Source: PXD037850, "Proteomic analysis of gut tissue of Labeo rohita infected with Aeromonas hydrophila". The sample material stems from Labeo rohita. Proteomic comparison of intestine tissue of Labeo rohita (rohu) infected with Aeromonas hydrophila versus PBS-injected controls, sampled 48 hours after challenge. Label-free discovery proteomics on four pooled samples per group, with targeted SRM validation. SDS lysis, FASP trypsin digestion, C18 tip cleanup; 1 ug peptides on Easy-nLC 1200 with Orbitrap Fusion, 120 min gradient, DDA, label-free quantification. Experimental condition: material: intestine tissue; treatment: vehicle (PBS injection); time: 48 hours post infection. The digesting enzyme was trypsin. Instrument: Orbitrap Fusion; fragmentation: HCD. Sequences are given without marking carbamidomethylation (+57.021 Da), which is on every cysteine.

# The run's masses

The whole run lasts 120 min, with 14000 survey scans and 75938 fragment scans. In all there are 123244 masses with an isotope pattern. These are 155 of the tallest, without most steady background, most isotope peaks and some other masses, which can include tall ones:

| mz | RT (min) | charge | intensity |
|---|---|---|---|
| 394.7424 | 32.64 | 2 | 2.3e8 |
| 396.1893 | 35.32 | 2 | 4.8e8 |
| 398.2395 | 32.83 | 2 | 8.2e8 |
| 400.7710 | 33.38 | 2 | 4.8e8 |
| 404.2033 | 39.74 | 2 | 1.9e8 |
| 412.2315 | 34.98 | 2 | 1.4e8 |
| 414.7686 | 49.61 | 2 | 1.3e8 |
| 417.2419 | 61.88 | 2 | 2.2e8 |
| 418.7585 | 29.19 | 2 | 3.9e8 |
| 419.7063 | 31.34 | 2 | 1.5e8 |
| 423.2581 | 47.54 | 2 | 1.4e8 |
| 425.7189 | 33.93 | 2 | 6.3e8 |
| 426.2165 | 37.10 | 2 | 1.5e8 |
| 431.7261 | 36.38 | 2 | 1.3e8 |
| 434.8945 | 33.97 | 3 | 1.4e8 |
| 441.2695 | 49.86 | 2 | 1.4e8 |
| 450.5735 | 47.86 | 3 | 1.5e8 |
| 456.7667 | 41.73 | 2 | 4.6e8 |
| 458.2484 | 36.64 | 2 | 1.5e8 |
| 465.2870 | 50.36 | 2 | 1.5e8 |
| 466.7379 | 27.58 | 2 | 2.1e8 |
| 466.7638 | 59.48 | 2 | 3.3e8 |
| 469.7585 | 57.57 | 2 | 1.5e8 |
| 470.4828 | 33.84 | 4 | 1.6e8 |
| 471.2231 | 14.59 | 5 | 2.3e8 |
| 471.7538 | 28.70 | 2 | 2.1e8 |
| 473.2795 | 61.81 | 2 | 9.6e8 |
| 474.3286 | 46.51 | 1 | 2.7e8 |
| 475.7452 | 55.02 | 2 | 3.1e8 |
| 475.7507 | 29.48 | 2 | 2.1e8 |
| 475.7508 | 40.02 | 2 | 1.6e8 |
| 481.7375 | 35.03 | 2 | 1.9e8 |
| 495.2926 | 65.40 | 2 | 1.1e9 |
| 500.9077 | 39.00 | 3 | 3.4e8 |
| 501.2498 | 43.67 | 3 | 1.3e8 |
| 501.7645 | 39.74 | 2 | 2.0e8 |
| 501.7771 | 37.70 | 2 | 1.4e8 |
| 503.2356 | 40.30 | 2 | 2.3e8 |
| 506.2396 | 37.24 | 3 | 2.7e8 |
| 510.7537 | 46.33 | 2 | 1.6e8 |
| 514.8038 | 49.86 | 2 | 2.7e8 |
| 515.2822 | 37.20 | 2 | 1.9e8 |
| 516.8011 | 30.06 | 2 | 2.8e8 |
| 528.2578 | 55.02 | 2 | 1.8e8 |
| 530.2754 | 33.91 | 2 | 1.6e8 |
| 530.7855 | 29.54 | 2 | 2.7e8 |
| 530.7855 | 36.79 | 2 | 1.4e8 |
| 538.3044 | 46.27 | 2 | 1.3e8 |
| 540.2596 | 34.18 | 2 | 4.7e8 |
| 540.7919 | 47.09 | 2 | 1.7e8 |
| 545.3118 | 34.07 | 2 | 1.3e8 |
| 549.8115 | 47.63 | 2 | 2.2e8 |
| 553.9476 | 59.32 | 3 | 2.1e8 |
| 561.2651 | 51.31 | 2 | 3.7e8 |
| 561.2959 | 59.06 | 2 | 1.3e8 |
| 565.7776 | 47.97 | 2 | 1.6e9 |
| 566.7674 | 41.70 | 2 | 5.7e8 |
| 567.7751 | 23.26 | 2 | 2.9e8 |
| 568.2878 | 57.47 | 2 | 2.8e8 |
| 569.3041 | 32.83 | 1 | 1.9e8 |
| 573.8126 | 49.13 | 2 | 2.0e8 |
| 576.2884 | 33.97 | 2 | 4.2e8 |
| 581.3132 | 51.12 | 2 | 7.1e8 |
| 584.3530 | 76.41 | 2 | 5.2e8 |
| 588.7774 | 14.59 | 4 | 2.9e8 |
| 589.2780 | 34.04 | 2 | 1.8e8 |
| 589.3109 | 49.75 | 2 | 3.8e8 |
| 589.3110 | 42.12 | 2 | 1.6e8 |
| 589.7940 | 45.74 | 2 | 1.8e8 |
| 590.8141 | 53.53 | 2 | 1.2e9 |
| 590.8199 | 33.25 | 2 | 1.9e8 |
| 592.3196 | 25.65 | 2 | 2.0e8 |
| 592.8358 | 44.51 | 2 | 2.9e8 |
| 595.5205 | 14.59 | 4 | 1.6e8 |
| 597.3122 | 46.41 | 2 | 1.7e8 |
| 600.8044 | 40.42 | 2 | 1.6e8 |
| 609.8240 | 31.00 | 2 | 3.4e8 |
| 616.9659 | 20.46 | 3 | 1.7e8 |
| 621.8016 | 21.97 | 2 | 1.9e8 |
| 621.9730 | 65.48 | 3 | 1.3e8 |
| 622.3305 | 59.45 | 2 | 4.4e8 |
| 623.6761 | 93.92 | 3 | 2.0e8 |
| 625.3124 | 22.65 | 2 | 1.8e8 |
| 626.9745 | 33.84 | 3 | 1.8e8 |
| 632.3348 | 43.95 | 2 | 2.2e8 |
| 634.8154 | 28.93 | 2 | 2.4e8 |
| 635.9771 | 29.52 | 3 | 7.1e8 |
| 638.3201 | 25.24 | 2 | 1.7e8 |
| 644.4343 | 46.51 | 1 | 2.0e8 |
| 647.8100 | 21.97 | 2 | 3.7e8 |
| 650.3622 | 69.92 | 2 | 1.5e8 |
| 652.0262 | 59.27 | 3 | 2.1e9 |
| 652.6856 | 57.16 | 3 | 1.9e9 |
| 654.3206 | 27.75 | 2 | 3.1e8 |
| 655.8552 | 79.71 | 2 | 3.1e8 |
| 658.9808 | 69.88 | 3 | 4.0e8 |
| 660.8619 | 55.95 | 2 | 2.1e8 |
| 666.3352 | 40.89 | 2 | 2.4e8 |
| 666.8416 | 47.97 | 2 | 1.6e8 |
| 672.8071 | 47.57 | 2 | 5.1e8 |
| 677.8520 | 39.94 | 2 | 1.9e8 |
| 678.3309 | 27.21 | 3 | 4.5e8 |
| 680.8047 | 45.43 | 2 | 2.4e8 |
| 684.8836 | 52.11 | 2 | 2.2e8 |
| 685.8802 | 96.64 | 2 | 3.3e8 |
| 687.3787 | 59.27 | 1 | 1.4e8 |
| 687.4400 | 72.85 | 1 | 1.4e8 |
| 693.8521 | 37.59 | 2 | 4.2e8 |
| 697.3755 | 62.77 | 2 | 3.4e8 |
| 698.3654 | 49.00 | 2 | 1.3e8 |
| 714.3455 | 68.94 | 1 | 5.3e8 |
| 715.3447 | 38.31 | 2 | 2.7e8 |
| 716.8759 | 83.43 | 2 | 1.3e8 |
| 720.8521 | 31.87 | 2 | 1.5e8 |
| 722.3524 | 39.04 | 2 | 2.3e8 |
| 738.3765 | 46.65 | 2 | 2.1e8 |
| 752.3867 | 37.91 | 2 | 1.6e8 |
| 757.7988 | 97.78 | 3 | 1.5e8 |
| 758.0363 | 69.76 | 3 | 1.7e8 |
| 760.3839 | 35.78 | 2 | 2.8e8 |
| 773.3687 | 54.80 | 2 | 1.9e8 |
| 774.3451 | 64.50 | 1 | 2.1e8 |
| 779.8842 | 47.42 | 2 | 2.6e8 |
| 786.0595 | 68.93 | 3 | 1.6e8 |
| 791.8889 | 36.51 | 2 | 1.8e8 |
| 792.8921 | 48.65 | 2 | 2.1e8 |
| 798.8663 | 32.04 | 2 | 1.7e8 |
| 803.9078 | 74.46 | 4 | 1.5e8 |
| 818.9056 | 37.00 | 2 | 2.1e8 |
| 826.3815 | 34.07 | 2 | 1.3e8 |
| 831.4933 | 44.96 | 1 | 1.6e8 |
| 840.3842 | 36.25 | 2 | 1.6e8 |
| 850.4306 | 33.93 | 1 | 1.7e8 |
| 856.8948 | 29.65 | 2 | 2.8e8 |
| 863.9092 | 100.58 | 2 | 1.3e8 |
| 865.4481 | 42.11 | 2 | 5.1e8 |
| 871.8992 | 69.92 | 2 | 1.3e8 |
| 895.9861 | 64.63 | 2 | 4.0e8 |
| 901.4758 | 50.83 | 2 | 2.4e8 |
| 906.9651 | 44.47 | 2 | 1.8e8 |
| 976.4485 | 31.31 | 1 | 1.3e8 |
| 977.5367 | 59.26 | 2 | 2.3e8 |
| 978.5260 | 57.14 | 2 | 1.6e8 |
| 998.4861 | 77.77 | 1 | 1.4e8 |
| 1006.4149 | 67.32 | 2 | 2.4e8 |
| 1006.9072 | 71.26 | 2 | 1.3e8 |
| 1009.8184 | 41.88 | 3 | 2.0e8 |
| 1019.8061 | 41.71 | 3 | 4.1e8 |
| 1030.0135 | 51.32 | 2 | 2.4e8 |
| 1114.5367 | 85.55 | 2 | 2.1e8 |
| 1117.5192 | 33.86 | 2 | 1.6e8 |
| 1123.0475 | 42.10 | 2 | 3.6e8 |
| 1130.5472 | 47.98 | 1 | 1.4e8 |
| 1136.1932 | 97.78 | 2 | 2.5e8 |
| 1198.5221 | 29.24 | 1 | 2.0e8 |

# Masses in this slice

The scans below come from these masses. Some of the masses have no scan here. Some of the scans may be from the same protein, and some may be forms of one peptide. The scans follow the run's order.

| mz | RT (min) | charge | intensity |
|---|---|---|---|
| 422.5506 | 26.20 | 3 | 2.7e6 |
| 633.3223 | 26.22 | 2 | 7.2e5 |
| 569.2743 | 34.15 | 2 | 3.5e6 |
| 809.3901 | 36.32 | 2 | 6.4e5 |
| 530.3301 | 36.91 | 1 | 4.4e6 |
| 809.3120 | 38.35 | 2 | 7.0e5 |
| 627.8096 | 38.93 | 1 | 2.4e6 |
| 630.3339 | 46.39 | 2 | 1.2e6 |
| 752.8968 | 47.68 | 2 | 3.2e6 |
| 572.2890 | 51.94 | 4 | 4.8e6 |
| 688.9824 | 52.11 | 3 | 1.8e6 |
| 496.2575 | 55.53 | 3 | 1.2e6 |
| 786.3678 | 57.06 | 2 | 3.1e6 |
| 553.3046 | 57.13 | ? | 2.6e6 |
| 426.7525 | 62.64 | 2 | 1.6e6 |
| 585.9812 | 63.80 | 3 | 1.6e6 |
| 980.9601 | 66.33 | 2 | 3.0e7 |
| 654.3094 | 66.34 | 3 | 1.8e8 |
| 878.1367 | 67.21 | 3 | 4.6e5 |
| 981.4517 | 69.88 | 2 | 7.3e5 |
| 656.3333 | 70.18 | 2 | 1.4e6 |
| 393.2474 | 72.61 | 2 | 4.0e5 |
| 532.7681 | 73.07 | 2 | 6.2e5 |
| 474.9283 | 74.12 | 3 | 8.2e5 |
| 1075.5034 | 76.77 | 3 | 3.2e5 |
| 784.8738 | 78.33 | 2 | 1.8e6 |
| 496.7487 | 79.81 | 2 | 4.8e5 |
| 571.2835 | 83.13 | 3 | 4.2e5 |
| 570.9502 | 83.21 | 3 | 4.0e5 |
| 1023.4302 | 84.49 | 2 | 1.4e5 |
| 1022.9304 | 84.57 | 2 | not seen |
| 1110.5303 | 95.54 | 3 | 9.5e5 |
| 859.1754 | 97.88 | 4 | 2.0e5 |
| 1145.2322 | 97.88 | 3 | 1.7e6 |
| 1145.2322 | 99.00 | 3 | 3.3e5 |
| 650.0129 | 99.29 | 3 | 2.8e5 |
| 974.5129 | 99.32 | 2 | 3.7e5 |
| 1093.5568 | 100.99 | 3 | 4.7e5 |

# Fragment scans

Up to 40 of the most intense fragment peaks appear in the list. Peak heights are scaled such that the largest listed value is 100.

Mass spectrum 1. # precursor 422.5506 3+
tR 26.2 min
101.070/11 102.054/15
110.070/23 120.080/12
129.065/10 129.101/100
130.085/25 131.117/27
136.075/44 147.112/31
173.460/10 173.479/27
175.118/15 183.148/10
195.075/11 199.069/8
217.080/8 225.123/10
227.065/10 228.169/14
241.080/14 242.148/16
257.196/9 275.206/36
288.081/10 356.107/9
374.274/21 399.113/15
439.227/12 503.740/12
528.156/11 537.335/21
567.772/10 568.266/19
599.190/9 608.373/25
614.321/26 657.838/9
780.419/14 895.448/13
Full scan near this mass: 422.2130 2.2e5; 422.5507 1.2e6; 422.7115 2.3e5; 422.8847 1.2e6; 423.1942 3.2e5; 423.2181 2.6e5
Ions assigned: y1-18 = 129.101, Imm-Y = 136.075, y2 = 275.206, y1 = 147.112, y5 = 608.373, y1-17 = 130.085, y4 = 537.335, y3 = 374.274, y10-17(2+) = 568.266, b2 = 242.148, Imm-E = 102.054, y7 = 780.419, int(VK) = 228.169, y8 = 895.448, y9-18(2+) = 503.740, Imm-Q = 101.070, int(DGD) = 288.081, y10-18(2+) = 567.772, b2-17 = 225.123, y2-18 = 257.196
Leading candidate: LQEDGDAYVKK
Confidence: confident, 99%
From: Sterol carrier protein 2 (ROHU_009296, A0A498M8P4)

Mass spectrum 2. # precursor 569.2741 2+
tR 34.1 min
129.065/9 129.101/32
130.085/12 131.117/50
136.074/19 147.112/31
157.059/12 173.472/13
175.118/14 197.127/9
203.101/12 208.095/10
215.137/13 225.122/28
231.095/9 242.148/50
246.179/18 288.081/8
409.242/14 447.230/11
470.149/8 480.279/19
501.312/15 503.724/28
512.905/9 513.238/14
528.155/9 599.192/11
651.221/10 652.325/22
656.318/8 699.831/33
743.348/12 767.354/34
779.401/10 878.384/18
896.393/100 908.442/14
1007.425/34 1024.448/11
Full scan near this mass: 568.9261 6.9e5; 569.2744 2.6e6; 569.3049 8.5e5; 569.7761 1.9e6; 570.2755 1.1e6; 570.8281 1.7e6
Relative to scan 1, this peptide measures about 128.10 Da lighter. The peaks in common include scan 1's b2 and y1. Shifted by that mass: that scan's y3 to 246.179 (y2 here), y4 to 409.242 (y3 here), y5 to 480.279 (y4 here), y7 to 652.325 (y6 here), y8 to 767.354 (y7 here).
Ions assigned: y8 = 896.393, b2 = 242.148, y7 = 767.354, y9-17 = 1007.425, y1-18 = 129.101, y1 = 147.112, y9-18(2+) = 503.724, b2-17 = 225.122, y6 = 652.325, y4 = 480.279, Imm-Y = 136.074, y8-18 = 878.384, y2 = 246.179, y3 = 409.242, y1-17 = 130.085, y9 = 1024.448, int(DGD) = 288.081
Leading candidate: LQEDGDAYVK
Confidence: confident, 99%
From: Sterol carrier protein 2 (ROHU_009296, A0A498M8P4)

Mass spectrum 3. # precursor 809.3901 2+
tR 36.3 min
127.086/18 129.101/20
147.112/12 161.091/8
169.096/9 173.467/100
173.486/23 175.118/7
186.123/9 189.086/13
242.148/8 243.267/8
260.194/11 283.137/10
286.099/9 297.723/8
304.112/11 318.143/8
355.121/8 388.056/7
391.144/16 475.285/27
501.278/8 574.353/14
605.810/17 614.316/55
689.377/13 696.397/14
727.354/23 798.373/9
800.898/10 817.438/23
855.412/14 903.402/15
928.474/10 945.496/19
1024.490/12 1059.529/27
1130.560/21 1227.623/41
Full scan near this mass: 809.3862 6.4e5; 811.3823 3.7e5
Ions assigned: y11(2+) = 614.316, y11 = 1227.623, y9 = 1059.529, y4 = 475.285, y7 = 817.438, y10 = 1130.560, y1-18 = 129.101, y8 = 945.496, y11-17(2+) = 605.810, b4 = 391.144, y5 = 574.353, b2 = 189.086, y6 = 689.377, y1 = 147.112, b3 = 304.112, y2 = 260.194, int(PAN) = 283.137, y8-17 = 928.474, int(PA) = 169.096, b3-18 = 286.099, int(QL) = 242.148, a2 = 161.091
Leading candidate: TSDSPANQQDVSQLK
Confidence: confident, 99%
From: Pyrroline-5-carboxylate reductase 3 (H4Q32_015219, A0ABQ8LNT5)

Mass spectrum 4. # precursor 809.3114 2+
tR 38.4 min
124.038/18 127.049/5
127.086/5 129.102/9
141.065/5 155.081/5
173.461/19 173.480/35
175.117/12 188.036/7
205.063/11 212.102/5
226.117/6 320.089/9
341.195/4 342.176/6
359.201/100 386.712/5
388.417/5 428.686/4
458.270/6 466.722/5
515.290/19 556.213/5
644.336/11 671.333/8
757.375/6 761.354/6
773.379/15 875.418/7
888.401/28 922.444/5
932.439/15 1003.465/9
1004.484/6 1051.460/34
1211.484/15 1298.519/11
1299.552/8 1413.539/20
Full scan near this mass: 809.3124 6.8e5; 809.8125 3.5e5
Ions assigned: y3 = 359.201, y9 = 1051.460, y8 = 888.401, y12 = 1413.539, y5 = 515.290, y7 = 773.379, y10 = 1211.484, y1 = 175.117, b2 = 205.063, y11 = 1298.519, y6 = 644.336, b3 = 320.089, y4 = 458.270, y3-17 = 342.176, b2-64 = 141.065, y3-18 = 341.195
Leading candidate: GM[Oxidation]DSCYDEEGVPSR
Confidence: confident, 99%
From: Laminin subunit gamma-3-like protein (ROHU_020961, A0A498N3T6)

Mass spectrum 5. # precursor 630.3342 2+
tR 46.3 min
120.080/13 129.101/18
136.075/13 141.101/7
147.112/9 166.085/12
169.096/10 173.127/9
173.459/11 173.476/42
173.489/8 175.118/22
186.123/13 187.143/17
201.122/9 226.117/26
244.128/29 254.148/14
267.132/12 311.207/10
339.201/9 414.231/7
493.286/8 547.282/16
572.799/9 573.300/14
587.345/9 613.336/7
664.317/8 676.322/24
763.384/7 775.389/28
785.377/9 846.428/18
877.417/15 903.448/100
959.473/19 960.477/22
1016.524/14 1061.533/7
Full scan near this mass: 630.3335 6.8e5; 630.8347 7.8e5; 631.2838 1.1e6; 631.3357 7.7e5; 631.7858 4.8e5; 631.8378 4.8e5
Ions assigned: y9 = 903.448, b3 = 244.128, y7 = 775.389, b3-18 = 226.117, y6 = 676.322, y1 = 175.118, y8 = 846.428, y5 = 547.282, y10 = 1016.524, b4-18 = 339.201, b5 = 414.231
Leading candidate: AATIGAVEAATER
Confidence: confident, 99%
From: Pyrroline-5-carboxylate reductase 3 (H4Q32_015219, A0ABQ8LNT5)

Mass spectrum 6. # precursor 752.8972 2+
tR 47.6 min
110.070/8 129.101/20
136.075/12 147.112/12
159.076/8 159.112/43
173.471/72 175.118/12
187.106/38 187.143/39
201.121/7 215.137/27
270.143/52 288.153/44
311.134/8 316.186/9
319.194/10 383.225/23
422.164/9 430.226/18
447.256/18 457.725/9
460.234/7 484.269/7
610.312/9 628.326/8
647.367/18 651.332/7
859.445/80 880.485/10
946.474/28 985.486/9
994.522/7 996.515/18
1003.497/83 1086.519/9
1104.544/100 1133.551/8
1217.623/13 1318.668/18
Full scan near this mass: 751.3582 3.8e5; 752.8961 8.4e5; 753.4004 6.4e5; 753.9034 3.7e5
Ions assigned: y11 = 1104.544, y10 = 1003.497, y8 = 859.445, b3-18 = 270.143, b3 = 288.153, a2 = 159.112, int(TL-28) = 187.143, b2 = 187.106, y9 = 946.474, int(TL) = 215.137, b4-18 = 383.225, y1-18 = 129.101, y8(2+) = 430.226, y13 = 1318.668, y4 = 447.256, y6 = 647.367, y12 = 1217.623, y1 = 147.112, y3 = 319.194, y10-18 = 985.486, int(TLT) = 316.186, b7-18 = 628.326, int(TG) = 159.076, y2-17 = 201.121, b5-18 = 484.269, y13-17(2+) = 651.332
Leading candidate: SVTLTGSPDSIQTAK
Confidence: confident, 99%
From: Far upstream element-binding protein 2 (H4Q32_003773, A0ABQ8MX74)

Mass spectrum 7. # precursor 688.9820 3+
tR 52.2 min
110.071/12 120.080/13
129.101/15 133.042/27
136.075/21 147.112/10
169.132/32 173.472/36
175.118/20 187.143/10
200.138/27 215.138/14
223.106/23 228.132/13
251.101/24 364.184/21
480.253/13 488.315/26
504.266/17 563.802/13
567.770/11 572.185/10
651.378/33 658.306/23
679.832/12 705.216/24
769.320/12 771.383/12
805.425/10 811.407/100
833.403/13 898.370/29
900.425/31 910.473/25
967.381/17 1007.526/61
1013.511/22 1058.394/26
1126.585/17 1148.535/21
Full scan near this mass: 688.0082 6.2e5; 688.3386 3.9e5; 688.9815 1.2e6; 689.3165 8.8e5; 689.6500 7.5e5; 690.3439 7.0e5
Ions assigned: y6 = 811.407, y8 = 1007.526, y5 = 651.378, b7 = 898.370, Imm-C(cam) = 133.042, b8 = 1058.394, y4 = 488.315, y7 = 910.473, int(YS) = 251.101, int(YS-28) = 223.106, Imm-Y = 136.075, int(YSL) = 364.184, y1 = 175.118, y8(2+) = 504.266, b2 = 215.138, b4 = 480.253, b6 = 769.320, Imm-H = 110.071, a2 = 187.143
Leading candidate: LTHQCEECPVCYSLIR
Confidence: confident, 99%
From: Laminin subunit gamma-3-like protein (ROHU_020961, A0A498N3T6)

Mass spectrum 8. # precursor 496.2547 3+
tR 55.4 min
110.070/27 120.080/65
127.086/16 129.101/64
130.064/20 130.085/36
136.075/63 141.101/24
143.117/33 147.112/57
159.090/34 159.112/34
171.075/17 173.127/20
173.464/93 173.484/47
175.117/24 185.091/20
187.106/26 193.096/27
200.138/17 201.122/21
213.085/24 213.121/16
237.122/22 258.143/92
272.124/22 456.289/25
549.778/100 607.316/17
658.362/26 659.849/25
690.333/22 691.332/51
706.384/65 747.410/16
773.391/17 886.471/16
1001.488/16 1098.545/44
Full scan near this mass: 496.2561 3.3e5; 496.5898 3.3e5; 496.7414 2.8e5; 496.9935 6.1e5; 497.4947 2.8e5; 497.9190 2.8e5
Ions assigned: y9(2+) = 549.778, Imm-F = 120.080, y1-18 = 129.101, y1 = 147.112, int(PDLDHI) = 691.332, y9 = 1098.545, y1-17 = 130.085, a2 = 159.112, Imm-H = 110.070, y5 = 658.362, b2 = 187.106, y6 = 773.391, y7 = 886.471, y8 = 1001.488
Leading candidate: VSTTPDLDHINFK
Confidence: confident, 99%
From: Histamine N-methyltransferase (ROHU_019591, A0A498NB67)

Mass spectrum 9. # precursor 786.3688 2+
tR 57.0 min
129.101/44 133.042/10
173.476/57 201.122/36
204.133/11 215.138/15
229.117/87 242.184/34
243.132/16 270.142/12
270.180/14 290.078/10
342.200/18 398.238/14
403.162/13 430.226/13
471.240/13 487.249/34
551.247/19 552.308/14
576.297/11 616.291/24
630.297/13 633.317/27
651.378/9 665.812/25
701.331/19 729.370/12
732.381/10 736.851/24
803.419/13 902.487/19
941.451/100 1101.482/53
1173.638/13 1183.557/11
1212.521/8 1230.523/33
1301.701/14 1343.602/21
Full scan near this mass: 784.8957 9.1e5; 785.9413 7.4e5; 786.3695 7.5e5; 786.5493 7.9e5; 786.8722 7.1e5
Ions assigned: y9 = 941.451, b2 = 229.117, y10 = 1101.482, y1-18 = 129.101, a2 = 201.122, y5 = 487.249, y11 = 1230.523, y6 = 616.291, y12 = 1343.602, y10(2+) = 551.247, b3 = 342.200, int(EI) = 243.132, int(EI-28) = 215.138, b4 = 471.240, int(IEC) = 403.162, y4 = 430.226, y7 = 729.370, y2 = 204.133, Imm-C(cam) = 133.042, int(EC) = 290.078, y11-18 = 1212.521
Leading candidate: VEIECPDIEGPEGK
Confidence: confident, 99%
From: Neuroblast differentiation-associated AHNAK isoform X1 (ROHU_014473, A0A498NUL3)

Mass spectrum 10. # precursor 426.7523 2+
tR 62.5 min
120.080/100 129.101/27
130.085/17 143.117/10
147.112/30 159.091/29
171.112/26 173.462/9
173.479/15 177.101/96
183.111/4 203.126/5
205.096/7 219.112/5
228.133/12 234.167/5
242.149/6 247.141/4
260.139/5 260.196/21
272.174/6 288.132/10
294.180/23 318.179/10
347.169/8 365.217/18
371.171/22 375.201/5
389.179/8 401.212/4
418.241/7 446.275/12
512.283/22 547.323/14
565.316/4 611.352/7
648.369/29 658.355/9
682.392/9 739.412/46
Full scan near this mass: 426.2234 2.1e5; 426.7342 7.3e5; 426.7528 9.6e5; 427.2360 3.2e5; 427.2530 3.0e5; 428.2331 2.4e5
Ions assigned: Imm-F = 120.080, y7 = 739.412, y1 = 147.112, y1-18 = 129.101, b2 = 171.112, y2 = 294.180, y4 = 512.283, y3 = 365.217, y1-17 = 130.085, int(GAV) = 228.133, int(AVF) = 318.179, a2 = 143.117, y6 = 682.392, y5 = 611.352, p-17(2+) = 418.241, b3 = 242.149, int(GAVF) = 375.201, int(FA) = 219.112, int(VF) = 247.141
Leading candidate: IGAVFAFK
Confidence: confident, 99%
From: Sterol carrier protein 2 (ROHU_009296, A0A498M8P4)

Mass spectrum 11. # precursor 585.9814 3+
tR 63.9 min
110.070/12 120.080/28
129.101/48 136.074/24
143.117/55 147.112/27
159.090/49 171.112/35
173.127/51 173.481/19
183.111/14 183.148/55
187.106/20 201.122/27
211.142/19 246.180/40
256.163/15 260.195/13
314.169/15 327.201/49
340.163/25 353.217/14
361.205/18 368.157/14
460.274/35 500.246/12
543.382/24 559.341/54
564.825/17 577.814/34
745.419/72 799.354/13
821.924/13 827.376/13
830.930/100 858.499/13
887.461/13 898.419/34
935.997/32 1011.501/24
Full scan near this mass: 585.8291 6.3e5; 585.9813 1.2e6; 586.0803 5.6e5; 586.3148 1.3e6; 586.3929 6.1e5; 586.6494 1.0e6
Ions assigned: y6 = 745.419, y5 = 559.341, Imm-W = 159.090, y1-18 = 129.101, y2 = 246.180, y4 = 460.274, b10 = 898.419, y1 = 147.112, b11 = 1011.501, b2-17 = 211.142, y3 = 361.205, int(EAL) = 314.169, b9 = 827.376, y7 = 858.499, int(EALW) = 500.246
Leading candidate: VKDGPGGSEALWVVDVK
Confidence: confident, 99%
From: Sterol carrier protein 2 (ROHU_009296, A0A498M8P4)

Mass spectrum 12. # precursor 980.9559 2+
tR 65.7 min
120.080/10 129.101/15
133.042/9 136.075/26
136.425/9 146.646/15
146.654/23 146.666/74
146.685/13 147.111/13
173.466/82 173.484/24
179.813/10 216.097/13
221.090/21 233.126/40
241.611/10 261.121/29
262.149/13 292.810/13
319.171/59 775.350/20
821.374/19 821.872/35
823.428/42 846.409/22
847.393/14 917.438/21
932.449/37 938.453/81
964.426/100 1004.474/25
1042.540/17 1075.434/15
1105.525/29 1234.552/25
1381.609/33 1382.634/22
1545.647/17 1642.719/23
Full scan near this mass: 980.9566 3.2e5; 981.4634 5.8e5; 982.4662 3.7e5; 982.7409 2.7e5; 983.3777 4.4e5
Ions assigned: y15(2+) isotope = 821.872, y13 = 1381.609, y11 = 1105.525, Imm-Y = 136.075, y12 = 1234.552, y10 = 1004.474, y8 = 846.409, y9 = 917.438, b2 = 221.090, y7 = 775.350, y15(2+) = 821.374, y2 = 262.149, Imm-F = 120.080
Leading candidate: YGVPYFETSAANGENVSR
Confidence: confident, 99%
From: small monomeric GTPase (ROHU_014272, A0A498NT07)

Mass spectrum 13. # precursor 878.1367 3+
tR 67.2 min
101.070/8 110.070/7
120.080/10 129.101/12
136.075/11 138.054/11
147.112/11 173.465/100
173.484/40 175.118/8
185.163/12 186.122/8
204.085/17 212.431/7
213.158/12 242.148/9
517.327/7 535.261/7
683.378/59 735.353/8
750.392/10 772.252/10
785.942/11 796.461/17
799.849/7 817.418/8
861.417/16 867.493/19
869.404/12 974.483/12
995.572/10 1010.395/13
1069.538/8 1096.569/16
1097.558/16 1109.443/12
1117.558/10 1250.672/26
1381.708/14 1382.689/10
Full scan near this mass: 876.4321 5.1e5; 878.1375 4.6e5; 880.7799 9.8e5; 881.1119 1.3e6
Ions assigned: y6 = 683.378, y12 = 1250.672, y8 = 867.493, y7 = 796.461, b9 = 1096.569, b12 = 1381.708, a2 = 185.163, b2 = 213.158, Imm-F = 120.080, y9 = 995.572, Imm-Q = 101.070, y1 = 175.118
Leading candidate: VLFRPPEQEPSTPSAQALPSNPLR with an M+1 precursor
Confidence: probable, 90%
From: Membrane magnesium transporter (H4Q32_020838, A0ABQ8M1N7)

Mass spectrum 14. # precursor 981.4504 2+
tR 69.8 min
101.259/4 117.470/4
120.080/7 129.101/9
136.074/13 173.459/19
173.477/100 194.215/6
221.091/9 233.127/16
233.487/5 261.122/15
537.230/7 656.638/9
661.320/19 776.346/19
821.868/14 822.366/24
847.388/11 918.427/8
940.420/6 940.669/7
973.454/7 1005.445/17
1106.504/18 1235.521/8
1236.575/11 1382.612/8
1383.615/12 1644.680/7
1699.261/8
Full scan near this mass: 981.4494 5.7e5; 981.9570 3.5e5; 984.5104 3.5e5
Relative to scan 12, this peptide measures about 0.99 Da heavier. Shared peaks include that scan's b2. Shifted by that mass: scan 12's y7 to 776.346, y8 to 847.388, y9 to 918.427, y10 to 1005.445, y11 to 1106.504.
Ions assigned: y15(2+) isotope = 822.366, y7 = 776.346, y6 = 661.320, y11 = 1106.504, y10 = 1005.445, y15(2+) = 821.868, Imm-Y = 136.074, y13 isotope = 1383.615, y8 = 847.388, b2 = 221.091, y13 = 1382.612, y9 = 918.427, int(PYFE) = 537.230, Imm-F = 120.080
Leading candidate: YGVPYFETSAAN[Deamidated]GENVSR
Confidence: confident, 98%
From: small monomeric GTPase (ROHU_014272, A0A498NT07)

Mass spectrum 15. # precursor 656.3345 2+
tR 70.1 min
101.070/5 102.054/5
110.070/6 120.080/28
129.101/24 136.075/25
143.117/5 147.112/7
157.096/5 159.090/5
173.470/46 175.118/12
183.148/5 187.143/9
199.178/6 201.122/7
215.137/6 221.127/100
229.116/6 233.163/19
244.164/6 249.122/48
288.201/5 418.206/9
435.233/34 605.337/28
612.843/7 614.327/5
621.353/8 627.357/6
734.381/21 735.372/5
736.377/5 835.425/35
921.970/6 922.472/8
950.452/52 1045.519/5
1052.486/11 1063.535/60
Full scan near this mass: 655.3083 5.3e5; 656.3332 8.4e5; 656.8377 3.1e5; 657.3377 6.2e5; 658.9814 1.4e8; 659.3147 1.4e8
Ions assigned: a2 = 221.127, y9 = 1063.535, y8 = 950.452, b2 = 249.122, y7 = 835.425, y3 = 435.233, Imm-F = 120.080, y5 = 605.337, Imm-Y = 136.075, y6 = 734.381, y1 = 175.118, y3-17 = 418.206, int(LD-28) = 201.122, int(LD) = 229.116, y9-18 = 1045.519, Imm-E = 102.054
Leading candidate: TFLDTEGIPYR
Confidence: confident, 99%
From: Histamine N-methyltransferase (ROHU_019591, A0A498NB67)

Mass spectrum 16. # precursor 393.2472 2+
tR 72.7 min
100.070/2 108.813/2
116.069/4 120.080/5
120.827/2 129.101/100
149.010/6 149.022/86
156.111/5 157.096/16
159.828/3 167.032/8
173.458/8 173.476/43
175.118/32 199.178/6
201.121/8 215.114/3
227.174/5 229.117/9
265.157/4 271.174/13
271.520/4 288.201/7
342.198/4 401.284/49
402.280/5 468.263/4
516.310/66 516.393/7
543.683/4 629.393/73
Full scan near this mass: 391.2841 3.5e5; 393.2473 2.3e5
Ions assigned: a2 = 129.101, y5 = 629.393, y4 = 516.310, y3 = 401.284, y1 = 175.118, b2 = 157.096, y2-17 = 271.174, int(LD) = 229.117, int(LD-28) = 201.121, y2 = 288.201, int(IL-28) = 199.178, int(IL) = 227.174, int(LDI) = 342.198
Leading candidate: GVLDILR
Confidence: confident, 99%
From: Histamine N-methyltransferase (ROHU_019591, A0A498NB67)

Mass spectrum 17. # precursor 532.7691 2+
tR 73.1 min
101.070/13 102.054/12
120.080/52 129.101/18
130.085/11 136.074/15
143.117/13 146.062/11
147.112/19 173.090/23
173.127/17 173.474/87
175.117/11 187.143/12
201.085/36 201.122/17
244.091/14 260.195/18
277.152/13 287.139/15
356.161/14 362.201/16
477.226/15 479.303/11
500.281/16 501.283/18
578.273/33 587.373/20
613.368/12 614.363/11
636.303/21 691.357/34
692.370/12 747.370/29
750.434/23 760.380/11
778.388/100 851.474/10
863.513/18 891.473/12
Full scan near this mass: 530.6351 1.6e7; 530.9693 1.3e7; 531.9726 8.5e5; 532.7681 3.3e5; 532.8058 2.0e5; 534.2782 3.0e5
Ions assigned: y7 = 778.388, y6 = 691.357, y5 = 578.273, y1 = 147.112, y1-18 = 129.101, y3 = 362.201, y4 = 477.226, b2 = 287.139, b3-18 = 356.161, Imm-Q = 101.070, y8 = 891.473, a1 = 146.062, y7-18 = 760.380, y1-17 = 130.085
Leading candidate: [Acetyl]-MISLTDSQK
Confidence: confident, 99%
From: Dynein assembly factor axonemal (ROHU_006579, A0A498MSM8)

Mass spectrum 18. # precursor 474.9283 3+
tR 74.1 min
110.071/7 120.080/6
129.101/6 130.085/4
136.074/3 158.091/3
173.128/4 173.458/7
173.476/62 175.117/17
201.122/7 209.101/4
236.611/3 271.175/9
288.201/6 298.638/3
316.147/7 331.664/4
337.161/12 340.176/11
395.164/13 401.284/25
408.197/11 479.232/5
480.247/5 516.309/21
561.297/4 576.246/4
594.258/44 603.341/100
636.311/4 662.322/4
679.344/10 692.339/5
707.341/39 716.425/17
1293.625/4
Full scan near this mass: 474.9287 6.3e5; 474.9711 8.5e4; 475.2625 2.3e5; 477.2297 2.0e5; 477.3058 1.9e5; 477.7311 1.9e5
Ions assigned: y5 = 603.341, b6 = 594.258, b7 = 707.341, y3 = 401.284, y4 = 516.309, y1 = 175.117, y6 = 716.425, int(HAAD) = 395.164, b3 = 337.161, b4 = 408.197, a7 = 679.344, y2-17 = 271.175, int(IS) = 201.122, int(ISD) = 316.147, Imm-H = 110.071, y2 = 288.201, b5 = 479.232, int(HA) = 209.101, b6-18 = 576.246, int(IS-28) = 173.128, y1-17 = 158.091
Leading candidate: AQHAADIISDLLR
Confidence: confident, 99%
From: Far upstream element-binding protein 2 (H4Q32_003773, A0ABQ8MX74)

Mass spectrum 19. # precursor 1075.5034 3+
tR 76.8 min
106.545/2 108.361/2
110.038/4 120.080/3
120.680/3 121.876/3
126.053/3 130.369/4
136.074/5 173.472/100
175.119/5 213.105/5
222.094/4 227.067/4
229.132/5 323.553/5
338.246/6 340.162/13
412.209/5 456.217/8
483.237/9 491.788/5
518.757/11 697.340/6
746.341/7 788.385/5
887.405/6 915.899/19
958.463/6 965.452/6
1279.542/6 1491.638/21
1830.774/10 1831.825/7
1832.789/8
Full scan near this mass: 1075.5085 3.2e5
Ions assigned: y12 = 1491.638, y16(2+) = 915.899, int(QPGG) = 340.162, y16 = 1830.774, b5 = 456.217, y12(2+) = 746.341, y10 = 1279.542, y6 = 887.405, Imm-Y = 136.074, y1 = 175.119
Leading candidate: QGQAAPQAAAAAAASQPGGQPDYSAAWAEYYR with an M+1 precursor
Confidence: possible, 60%
From: Far upstream element-binding protein 2 (H4Q32_003773, A0ABQ8MX74), if the peptide is right

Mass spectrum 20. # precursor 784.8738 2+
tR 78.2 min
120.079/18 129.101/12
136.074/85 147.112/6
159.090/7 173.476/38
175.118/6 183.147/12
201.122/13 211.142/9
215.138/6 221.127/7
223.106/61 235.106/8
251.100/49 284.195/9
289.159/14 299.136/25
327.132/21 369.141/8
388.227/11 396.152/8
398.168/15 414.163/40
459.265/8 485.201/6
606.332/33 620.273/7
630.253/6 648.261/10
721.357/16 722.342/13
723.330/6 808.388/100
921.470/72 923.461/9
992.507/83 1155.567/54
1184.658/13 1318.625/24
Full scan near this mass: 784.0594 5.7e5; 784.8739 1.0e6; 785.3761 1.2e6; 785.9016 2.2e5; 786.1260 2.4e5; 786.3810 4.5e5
Ions assigned: Imm-Y = 136.074, a2 = 223.106, b2 = 251.100, y12 = 1318.625, Imm-F = 120.079, b3 = 398.168, y3 = 289.159, y4 = 388.227, y1 = 175.118
Leading candidate: SYFYAISDFSVGGR
Confidence: possible, 60%
From: Laminin subunit gamma-3-like protein (ROHU_020961, A0A498N3T6), if the peptide is right

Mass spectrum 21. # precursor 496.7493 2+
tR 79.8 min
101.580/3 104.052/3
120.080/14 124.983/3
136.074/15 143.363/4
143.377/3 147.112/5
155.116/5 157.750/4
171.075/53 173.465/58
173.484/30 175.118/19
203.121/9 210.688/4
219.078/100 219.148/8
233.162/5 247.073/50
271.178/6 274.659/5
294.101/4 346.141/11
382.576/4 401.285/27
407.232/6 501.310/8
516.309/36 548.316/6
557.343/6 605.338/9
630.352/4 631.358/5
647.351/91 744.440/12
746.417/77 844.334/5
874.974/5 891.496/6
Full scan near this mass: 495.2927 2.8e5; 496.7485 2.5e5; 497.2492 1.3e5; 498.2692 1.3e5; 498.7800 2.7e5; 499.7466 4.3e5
Ions assigned: a2 = 219.078, y5 = 647.351, y6 = 746.417, b2 = 247.073, y4 = 516.309, y3 = 401.285, y1 = 175.118, b3 = 346.141, y2-17 = 271.178, Imm-M = 104.052
Leading candidate: DMVMDLIR
Confidence: confident, 99%
From: Far upstream element-binding protein 2 (H4Q32_003773, A0ABQ8MX74)

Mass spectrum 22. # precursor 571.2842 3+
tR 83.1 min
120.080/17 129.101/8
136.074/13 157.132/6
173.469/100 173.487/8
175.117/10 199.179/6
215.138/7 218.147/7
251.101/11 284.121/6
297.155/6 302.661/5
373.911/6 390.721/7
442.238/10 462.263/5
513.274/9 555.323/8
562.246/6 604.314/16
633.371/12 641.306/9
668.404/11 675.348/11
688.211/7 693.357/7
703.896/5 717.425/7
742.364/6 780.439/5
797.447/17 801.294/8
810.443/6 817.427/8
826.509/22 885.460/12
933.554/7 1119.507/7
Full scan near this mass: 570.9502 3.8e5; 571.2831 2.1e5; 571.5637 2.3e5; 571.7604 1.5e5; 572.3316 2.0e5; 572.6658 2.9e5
Ions assigned: y7 = 797.447, y6 = 668.404, y4 = 442.238, y5 = 555.323, b7 = 801.294, y1-18 = 129.101, y2 = 218.147, y7-17(2+) = 390.721, b6 = 688.211, b3 = 284.121
Leading candidate: APDEDCLLELLSHAK with an M+1 precursor
Confidence: confident, 99%
From: Peptidyl-tRNA hydrolase 2, mitochondrial (ROHU_012174, A0A498LH90)

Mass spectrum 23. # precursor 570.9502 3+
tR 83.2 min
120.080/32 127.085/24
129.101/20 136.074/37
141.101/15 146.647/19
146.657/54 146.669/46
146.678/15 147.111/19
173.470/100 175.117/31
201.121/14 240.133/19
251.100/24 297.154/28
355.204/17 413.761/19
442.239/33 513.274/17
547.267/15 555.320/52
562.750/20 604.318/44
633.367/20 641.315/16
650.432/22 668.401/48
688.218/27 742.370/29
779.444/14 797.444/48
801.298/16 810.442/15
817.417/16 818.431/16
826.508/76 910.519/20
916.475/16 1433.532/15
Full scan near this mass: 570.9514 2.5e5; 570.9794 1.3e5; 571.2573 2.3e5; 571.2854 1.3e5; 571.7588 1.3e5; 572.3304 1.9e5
Ions assigned: y5 = 555.320, y6 = 668.401, y7 = 797.444, y4 = 442.239, b6 = 688.218, y8 = 910.519, y1-18 = 129.101, y1 = 147.111, y3 = 355.204, y11-17(2+) = 641.315, b7 = 801.298, y14(3+) = 547.267, a2 = 141.101, y2-17 = 201.121
Leading candidate: APDEDCLLELLSHAK
Confidence: confident, 99%
From: Peptidyl-tRNA hydrolase 2, mitochondrial (ROHU_012174, A0A498LH90)

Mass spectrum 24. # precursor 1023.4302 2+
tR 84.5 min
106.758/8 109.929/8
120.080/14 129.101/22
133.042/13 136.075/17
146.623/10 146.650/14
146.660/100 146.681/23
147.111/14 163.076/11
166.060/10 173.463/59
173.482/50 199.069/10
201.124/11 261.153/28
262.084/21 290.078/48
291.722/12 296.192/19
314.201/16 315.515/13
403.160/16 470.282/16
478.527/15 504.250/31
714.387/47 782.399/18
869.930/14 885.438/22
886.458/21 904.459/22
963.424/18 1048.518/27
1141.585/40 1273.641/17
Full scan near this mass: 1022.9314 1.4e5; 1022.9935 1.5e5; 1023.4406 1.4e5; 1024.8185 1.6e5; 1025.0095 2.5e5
Ions assigned: b2 = 290.078, y7 = 714.387, y5 = 504.250, y3 = 261.153, y10 = 1048.518, y1-18 = 129.101, a2 = 262.084, Imm-Y = 136.075, b3 = 403.160, y1 = 147.111, Imm-F = 120.080, a1 = 133.042
Leading candidate: CELCDDGFYGNPLGWGGK with an M+1 precursor
Confidence: probable, 90%
From: Laminin subunit gamma-3-like protein (ROHU_020961, A0A498N3T6)

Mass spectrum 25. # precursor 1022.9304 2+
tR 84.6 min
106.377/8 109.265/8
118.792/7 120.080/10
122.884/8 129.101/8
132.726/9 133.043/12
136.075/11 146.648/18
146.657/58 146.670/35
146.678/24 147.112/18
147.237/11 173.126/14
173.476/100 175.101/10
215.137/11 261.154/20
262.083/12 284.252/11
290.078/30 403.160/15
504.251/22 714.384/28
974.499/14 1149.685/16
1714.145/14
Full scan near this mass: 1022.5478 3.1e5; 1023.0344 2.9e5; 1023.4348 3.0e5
Ions assigned: b2 = 290.078, y7 = 714.384, y5 = 504.251, y3 = 261.154, y1 = 147.112, b3 = 403.160, a2 = 262.083, a1 = 133.043, Imm-Y = 136.075, Imm-F = 120.080, y1-18 = 129.101
Leading candidate: CELCDDGFYGNPLGWGGK
Confidence: probable, 90%
From: Laminin subunit gamma-3-like protein (ROHU_020961, A0A498N3T6)

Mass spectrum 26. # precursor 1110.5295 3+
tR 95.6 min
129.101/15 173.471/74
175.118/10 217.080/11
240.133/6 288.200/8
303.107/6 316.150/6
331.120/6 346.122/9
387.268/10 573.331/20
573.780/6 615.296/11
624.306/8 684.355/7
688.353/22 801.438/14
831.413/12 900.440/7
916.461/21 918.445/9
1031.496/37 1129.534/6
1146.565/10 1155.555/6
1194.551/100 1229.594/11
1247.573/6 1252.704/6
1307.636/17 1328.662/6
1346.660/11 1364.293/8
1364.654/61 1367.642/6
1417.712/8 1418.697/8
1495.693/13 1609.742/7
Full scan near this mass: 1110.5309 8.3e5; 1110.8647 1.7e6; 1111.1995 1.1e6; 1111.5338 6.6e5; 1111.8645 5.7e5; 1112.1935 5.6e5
Ions assigned: y10 = 1194.551, y12 = 1364.654, y9 = 1031.496, y6 = 688.353, y8 = 916.461, y5 = 573.331, y11 = 1307.636, y7 = 801.438, y13 = 1495.693, b7 = 831.413, b12 = 1346.660, b11-18(2+) = 615.296, b2 = 217.080, b11-18 = 1229.594, y1 = 175.118, y3 = 387.268, b10 = 1146.565, b3 = 346.122, b8 = 918.445, b11(2+) = 624.306, y2 = 288.200, b13 = 1417.712, y14 = 1609.742, b8-18 = 900.440, b6 = 684.355, b10(2+) = 573.780, b10-17 = 1129.534, int(SID) = 316.150, int(SEN) = 331.120, b12-18 = 1328.662, int(NMG) = 303.107
Leading candidate: TDEKPLFSIDTVASSENMGIYDDIDADVLR
Confidence: confident, 99%
From: ATP synthase subunit gamma (ROHU_013043, A0A498LI09)

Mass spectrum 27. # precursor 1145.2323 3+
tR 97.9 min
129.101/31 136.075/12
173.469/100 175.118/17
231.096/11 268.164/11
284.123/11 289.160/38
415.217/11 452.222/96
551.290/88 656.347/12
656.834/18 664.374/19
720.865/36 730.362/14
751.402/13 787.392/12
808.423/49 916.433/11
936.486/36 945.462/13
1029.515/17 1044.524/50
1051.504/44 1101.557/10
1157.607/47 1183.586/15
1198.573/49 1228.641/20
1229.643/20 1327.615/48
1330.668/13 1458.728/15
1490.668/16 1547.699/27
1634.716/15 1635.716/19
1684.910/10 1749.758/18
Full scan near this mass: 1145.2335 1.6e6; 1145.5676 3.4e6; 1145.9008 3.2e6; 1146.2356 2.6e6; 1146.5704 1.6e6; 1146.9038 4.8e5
Ions assigned: y3 = 452.222, y4 = 551.290, b10 = 1044.524, y10 = 1198.573, y7 = 808.423, y11 = 1327.615, b11 = 1157.607, y9 = 1051.504, y2 = 289.160, b14-18(2+) = 720.865, y8 = 936.486, y13 = 1547.699, b12 isotope = 1229.643, b12 = 1228.641, y14 isotope = 1635.716, y5 = 664.374, b13-17(2+) = 656.834, y15 = 1749.758, y1 = 175.118, y12 = 1490.668, b14 = 1458.728, y14 = 1634.716, y6 = 751.402, b9 = 945.462, b13-18(2+) = 656.347, b7 = 787.392, Imm-Y = 136.075, int(TE) = 231.096, int(IATE) = 415.217, b16 = 1684.910
Leading candidate: KPPTFTDASVIATELLDSGYEFDQGSIVYNR
Confidence: confident, 99%
From: ATP synthase subunit gamma (ROHU_013043, A0A498LI09)

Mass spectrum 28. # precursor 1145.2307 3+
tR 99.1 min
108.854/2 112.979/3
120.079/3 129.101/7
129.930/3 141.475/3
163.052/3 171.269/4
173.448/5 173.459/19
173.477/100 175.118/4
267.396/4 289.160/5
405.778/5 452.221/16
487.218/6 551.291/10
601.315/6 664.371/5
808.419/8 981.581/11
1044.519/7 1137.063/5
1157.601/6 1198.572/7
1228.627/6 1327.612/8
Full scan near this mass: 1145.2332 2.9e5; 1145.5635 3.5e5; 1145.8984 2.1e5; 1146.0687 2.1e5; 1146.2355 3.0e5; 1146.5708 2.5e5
The same precursor as scan 27. Recurring here: scan 27's y1, y2, y3, y4, y5, y7, y10 and y11.
Ions assigned: y3 = 452.221, y4 = 551.291, y11 = 1327.612, y7 = 808.419, b10 = 1044.519, y10 = 1198.572, b12 = 1228.627, b11 = 1157.601, y5 = 664.371, y2 = 289.160, y1 = 175.118, Imm-F = 120.079
Leading candidate: KPPTFTDASVIATELLDSGYEFDQGSIVYNR
Confidence: probable, 90%
From: ATP synthase subunit gamma (ROHU_013043, A0A498LI09)

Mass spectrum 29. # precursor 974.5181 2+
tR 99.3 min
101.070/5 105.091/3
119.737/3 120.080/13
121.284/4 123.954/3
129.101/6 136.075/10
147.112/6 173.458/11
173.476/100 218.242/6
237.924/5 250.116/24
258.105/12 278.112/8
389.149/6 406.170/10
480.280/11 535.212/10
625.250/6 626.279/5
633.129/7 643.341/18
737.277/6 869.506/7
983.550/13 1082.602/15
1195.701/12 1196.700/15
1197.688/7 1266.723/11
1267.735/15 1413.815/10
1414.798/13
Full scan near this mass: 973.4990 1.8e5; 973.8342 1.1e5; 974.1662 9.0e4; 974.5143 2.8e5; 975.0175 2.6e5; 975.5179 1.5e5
Ions assigned: a2 = 250.116, y5 = 643.341, y10 isotope = 1196.700, y8 = 983.550, Imm-F = 120.080, int(QE) = 258.105, y10 = 1195.701, y4 = 480.280, b4 = 535.212, Imm-Y = 136.075, b3 = 406.170, y12 = 1413.815, b2 = 278.112, y7 = 869.506, y1 = 147.112, y1-18 = 129.101, Imm-Q = 101.070
Leading candidate: NYQEFALVNIIYYGLK
Confidence: confident, 99%
From: ATP synthase subunit gamma (ROHU_013043, A0A498LI09)

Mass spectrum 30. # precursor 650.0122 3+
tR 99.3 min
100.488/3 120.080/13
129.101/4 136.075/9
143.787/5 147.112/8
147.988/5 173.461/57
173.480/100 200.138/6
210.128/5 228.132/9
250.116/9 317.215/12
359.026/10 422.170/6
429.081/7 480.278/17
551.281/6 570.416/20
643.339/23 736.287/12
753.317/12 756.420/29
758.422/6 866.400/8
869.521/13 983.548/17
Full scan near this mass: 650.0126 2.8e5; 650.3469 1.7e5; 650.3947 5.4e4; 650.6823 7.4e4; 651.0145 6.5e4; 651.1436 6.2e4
The same neutral mass as scan 29, at another charge and at about the same time. Recurring here: scan 29's y1, y4, y5, y7 and y8.
Ions assigned: y6 = 756.420, y5 = 643.339, y4 = 480.278, y8 = 983.548, Imm-F = 120.080, y7 = 869.521, b6 = 753.317, y3 = 317.215, b6-17 = 736.287, a2 = 250.116, Imm-Y = 136.075, int(NI) = 228.132, b7 = 866.400, y1 = 147.112, int(NI-28) = 200.138, y1-18 = 129.101
Leading candidate: NYQEFALVNIIYYGLK
Confidence: confident, 99%
From: ATP synthase subunit gamma (ROHU_013043, A0A498LI09)

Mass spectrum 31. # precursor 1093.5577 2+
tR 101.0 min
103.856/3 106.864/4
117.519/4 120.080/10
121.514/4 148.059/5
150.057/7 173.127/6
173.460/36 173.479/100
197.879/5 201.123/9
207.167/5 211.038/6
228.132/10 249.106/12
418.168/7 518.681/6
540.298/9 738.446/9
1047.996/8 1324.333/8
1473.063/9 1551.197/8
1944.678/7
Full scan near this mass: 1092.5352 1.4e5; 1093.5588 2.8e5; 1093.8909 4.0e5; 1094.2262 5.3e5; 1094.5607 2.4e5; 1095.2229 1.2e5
Ions assigned: nothing assigned
Leading candidate: no confident match

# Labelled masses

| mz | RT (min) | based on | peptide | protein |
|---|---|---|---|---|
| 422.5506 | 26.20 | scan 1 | LQEDGDAYVKK | Sterol carrier protein 2 (A0A498M8P4) |
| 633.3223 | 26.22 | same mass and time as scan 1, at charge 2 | LQEDGDAYVKK | Sterol carrier protein 2 (A0A498M8P4) |
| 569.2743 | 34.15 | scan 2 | LQEDGDAYVK | Sterol carrier protein 2 (A0A498M8P4) |
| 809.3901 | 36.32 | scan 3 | TSDSPANQQDVSQLK | Pyrroline-5-carboxylate reductase 3 (A0ABQ8LNT5) |
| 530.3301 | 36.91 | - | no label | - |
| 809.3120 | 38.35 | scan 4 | GM[Oxidation]DSCYDEEGVPSR | Laminin subunit gamma-3-like protein (A0A498N3T6) |
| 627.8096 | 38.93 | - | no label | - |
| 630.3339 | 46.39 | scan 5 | AATIGAVEAATER | Pyrroline-5-carboxylate reductase 3 (A0ABQ8LNT5) |
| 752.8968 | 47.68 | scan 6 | SVTLTGSPDSIQTAK | Far upstream element-binding protein 2 (A0ABQ8MX74) |
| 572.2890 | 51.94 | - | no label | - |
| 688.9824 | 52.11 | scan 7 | LTHQCEECPVCYSLIR | Laminin subunit gamma-3-like protein (A0A498N3T6) |
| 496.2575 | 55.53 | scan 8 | VSTTPDLDHINFK | Histamine N-methyltransferase (A0A498NB67) |
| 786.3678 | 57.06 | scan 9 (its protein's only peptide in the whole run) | VEIECPDIEGPEGK | Neuroblast differentiation-associated AHNAK isoform X1 (A0A498NUL3) (rests on one peptide) |
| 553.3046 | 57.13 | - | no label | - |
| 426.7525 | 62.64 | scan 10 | IGAVFAFK | Sterol carrier protein 2 (A0A498M8P4) |
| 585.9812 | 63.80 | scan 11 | VKDGPGGSEALWVVDVK | Sterol carrier protein 2 (A0A498M8P4) |
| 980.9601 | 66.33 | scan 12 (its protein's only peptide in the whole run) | YGVPYFETSAANGENVSR | small monomeric GTPase (A0A498NT07) (rests on one peptide) |
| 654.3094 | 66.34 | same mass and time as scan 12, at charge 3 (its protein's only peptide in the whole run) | YGVPYFETSAANGENVSR | small monomeric GTPase (A0A498NT07) (rests on one peptide) |
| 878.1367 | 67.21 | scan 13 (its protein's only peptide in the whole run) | VLFRPPEQEPSTPSAQALPSNPLR with an M+1 precursor | Membrane magnesium transporter (A0ABQ8M1N7) (rests on one peptide) |
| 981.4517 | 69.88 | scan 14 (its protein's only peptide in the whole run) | YGVPYFETSAAN[Deamidated]GENVSR | small monomeric GTPase (A0A498NT07) (rests on one peptide) |
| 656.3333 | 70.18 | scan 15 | TFLDTEGIPYR | Histamine N-methyltransferase (A0A498NB67) |
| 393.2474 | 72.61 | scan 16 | GVLDILR | Histamine N-methyltransferase (A0A498NB67) |
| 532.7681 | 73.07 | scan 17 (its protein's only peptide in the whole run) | [Acetyl]-MISLTDSQK | Dynein assembly factor axonemal (A0A498MSM8) (rests on one peptide) |
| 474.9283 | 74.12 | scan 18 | AQHAADIISDLLR | Far upstream element-binding protein 2 (A0ABQ8MX74) |
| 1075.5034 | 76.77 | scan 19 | QGQAAPQAAAAAAASQPGGQPDYSAAWAEYYR with an M+1 precursor (uncertain) | Far upstream element-binding protein 2 (A0ABQ8MX74), if the peptide is right |
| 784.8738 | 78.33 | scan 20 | SYFYAISDFSVGGR (uncertain) | Laminin subunit gamma-3-like protein (A0A498N3T6), if the peptide is right |
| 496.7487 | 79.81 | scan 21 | DMVMDLIR | Far upstream element-binding protein 2 (A0ABQ8MX74) |
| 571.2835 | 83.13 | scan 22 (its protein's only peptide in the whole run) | APDEDCLLELLSHAK with an M+1 precursor | Peptidyl-tRNA hydrolase 2, mitochondrial (A0A498LH90) (rests on one peptide) |
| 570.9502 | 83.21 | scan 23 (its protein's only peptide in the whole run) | APDEDCLLELLSHAK | Peptidyl-tRNA hydrolase 2, mitochondrial (A0A498LH90) (rests on one peptide) |
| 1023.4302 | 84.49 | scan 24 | CELCDDGFYGNPLGWGGK with an M+1 precursor | Laminin subunit gamma-3-like protein (A0A498N3T6) |
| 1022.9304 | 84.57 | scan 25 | CELCDDGFYGNPLGWGGK | Laminin subunit gamma-3-like protein (A0A498N3T6) |
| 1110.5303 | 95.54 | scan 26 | TDEKPLFSIDTVASSENMGIYDDIDADVLR | ATP synthase subunit gamma (A0A498LI09) |
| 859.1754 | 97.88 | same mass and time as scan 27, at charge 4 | KPPTFTDASVIATELLDSGYEFDQGSIVYNR | ATP synthase subunit gamma (A0A498LI09) |
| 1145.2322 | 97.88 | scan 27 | KPPTFTDASVIATELLDSGYEFDQGSIVYNR | ATP synthase subunit gamma (A0A498LI09) |
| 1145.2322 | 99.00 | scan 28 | KPPTFTDASVIATELLDSGYEFDQGSIVYNR | ATP synthase subunit gamma (A0A498LI09) |
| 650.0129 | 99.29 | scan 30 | NYQEFALVNIIYYGLK | ATP synthase subunit gamma (A0A498LI09) |
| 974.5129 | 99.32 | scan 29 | NYQEFALVNIIYYGLK | ATP synthase subunit gamma (A0A498LI09) |
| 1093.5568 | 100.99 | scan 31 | no label | - |

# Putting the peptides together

- Scans 1, 2, 10 and 11: 4 peptides of Sterol carrier protein 2 (ROHU_009296, A0A498M8P4). These scans cover residues 435-470 of its 538 residues.
- Scans 3 and 5: 2 peptides of Pyrroline-5-carboxylate reductase 3 (H4Q32_015219, A0ABQ8LNT5). These scans cover residues 10-24 and 269-281 of its 288 residues.
- Scans 4, 7, 24 and 25: 3 peptides of Laminin subunit gamma-3-like protein (ROHU_020961, A0A498N3T6). These scans cover residues 23-36, 670-687 and 892-907 of its 1511 residues. Scan 20 may belong here too.
- Scans 6, 18 and 21: 3 peptides of Far upstream element-binding protein 2 (H4Q32_003773, A0ABQ8MX74). These scans cover residues 136-150, 238-245 and 320-332 of its 676 residues. Scan 19 may belong here too.
- Scans 8, 15 and 16: 3 peptides of Histamine N-methyltransferase (ROHU_019591, A0A498NB67). These scans cover residues 85-97, 170-180 and 225-231 of its 256 residues.
- Scans 26, 27, 28, 29 and 30: 3 peptides of ATP synthase subunit gamma (ROHU_013043, A0A498LI09). These scans cover residues 167-197 and 206-251 of its 305 residues.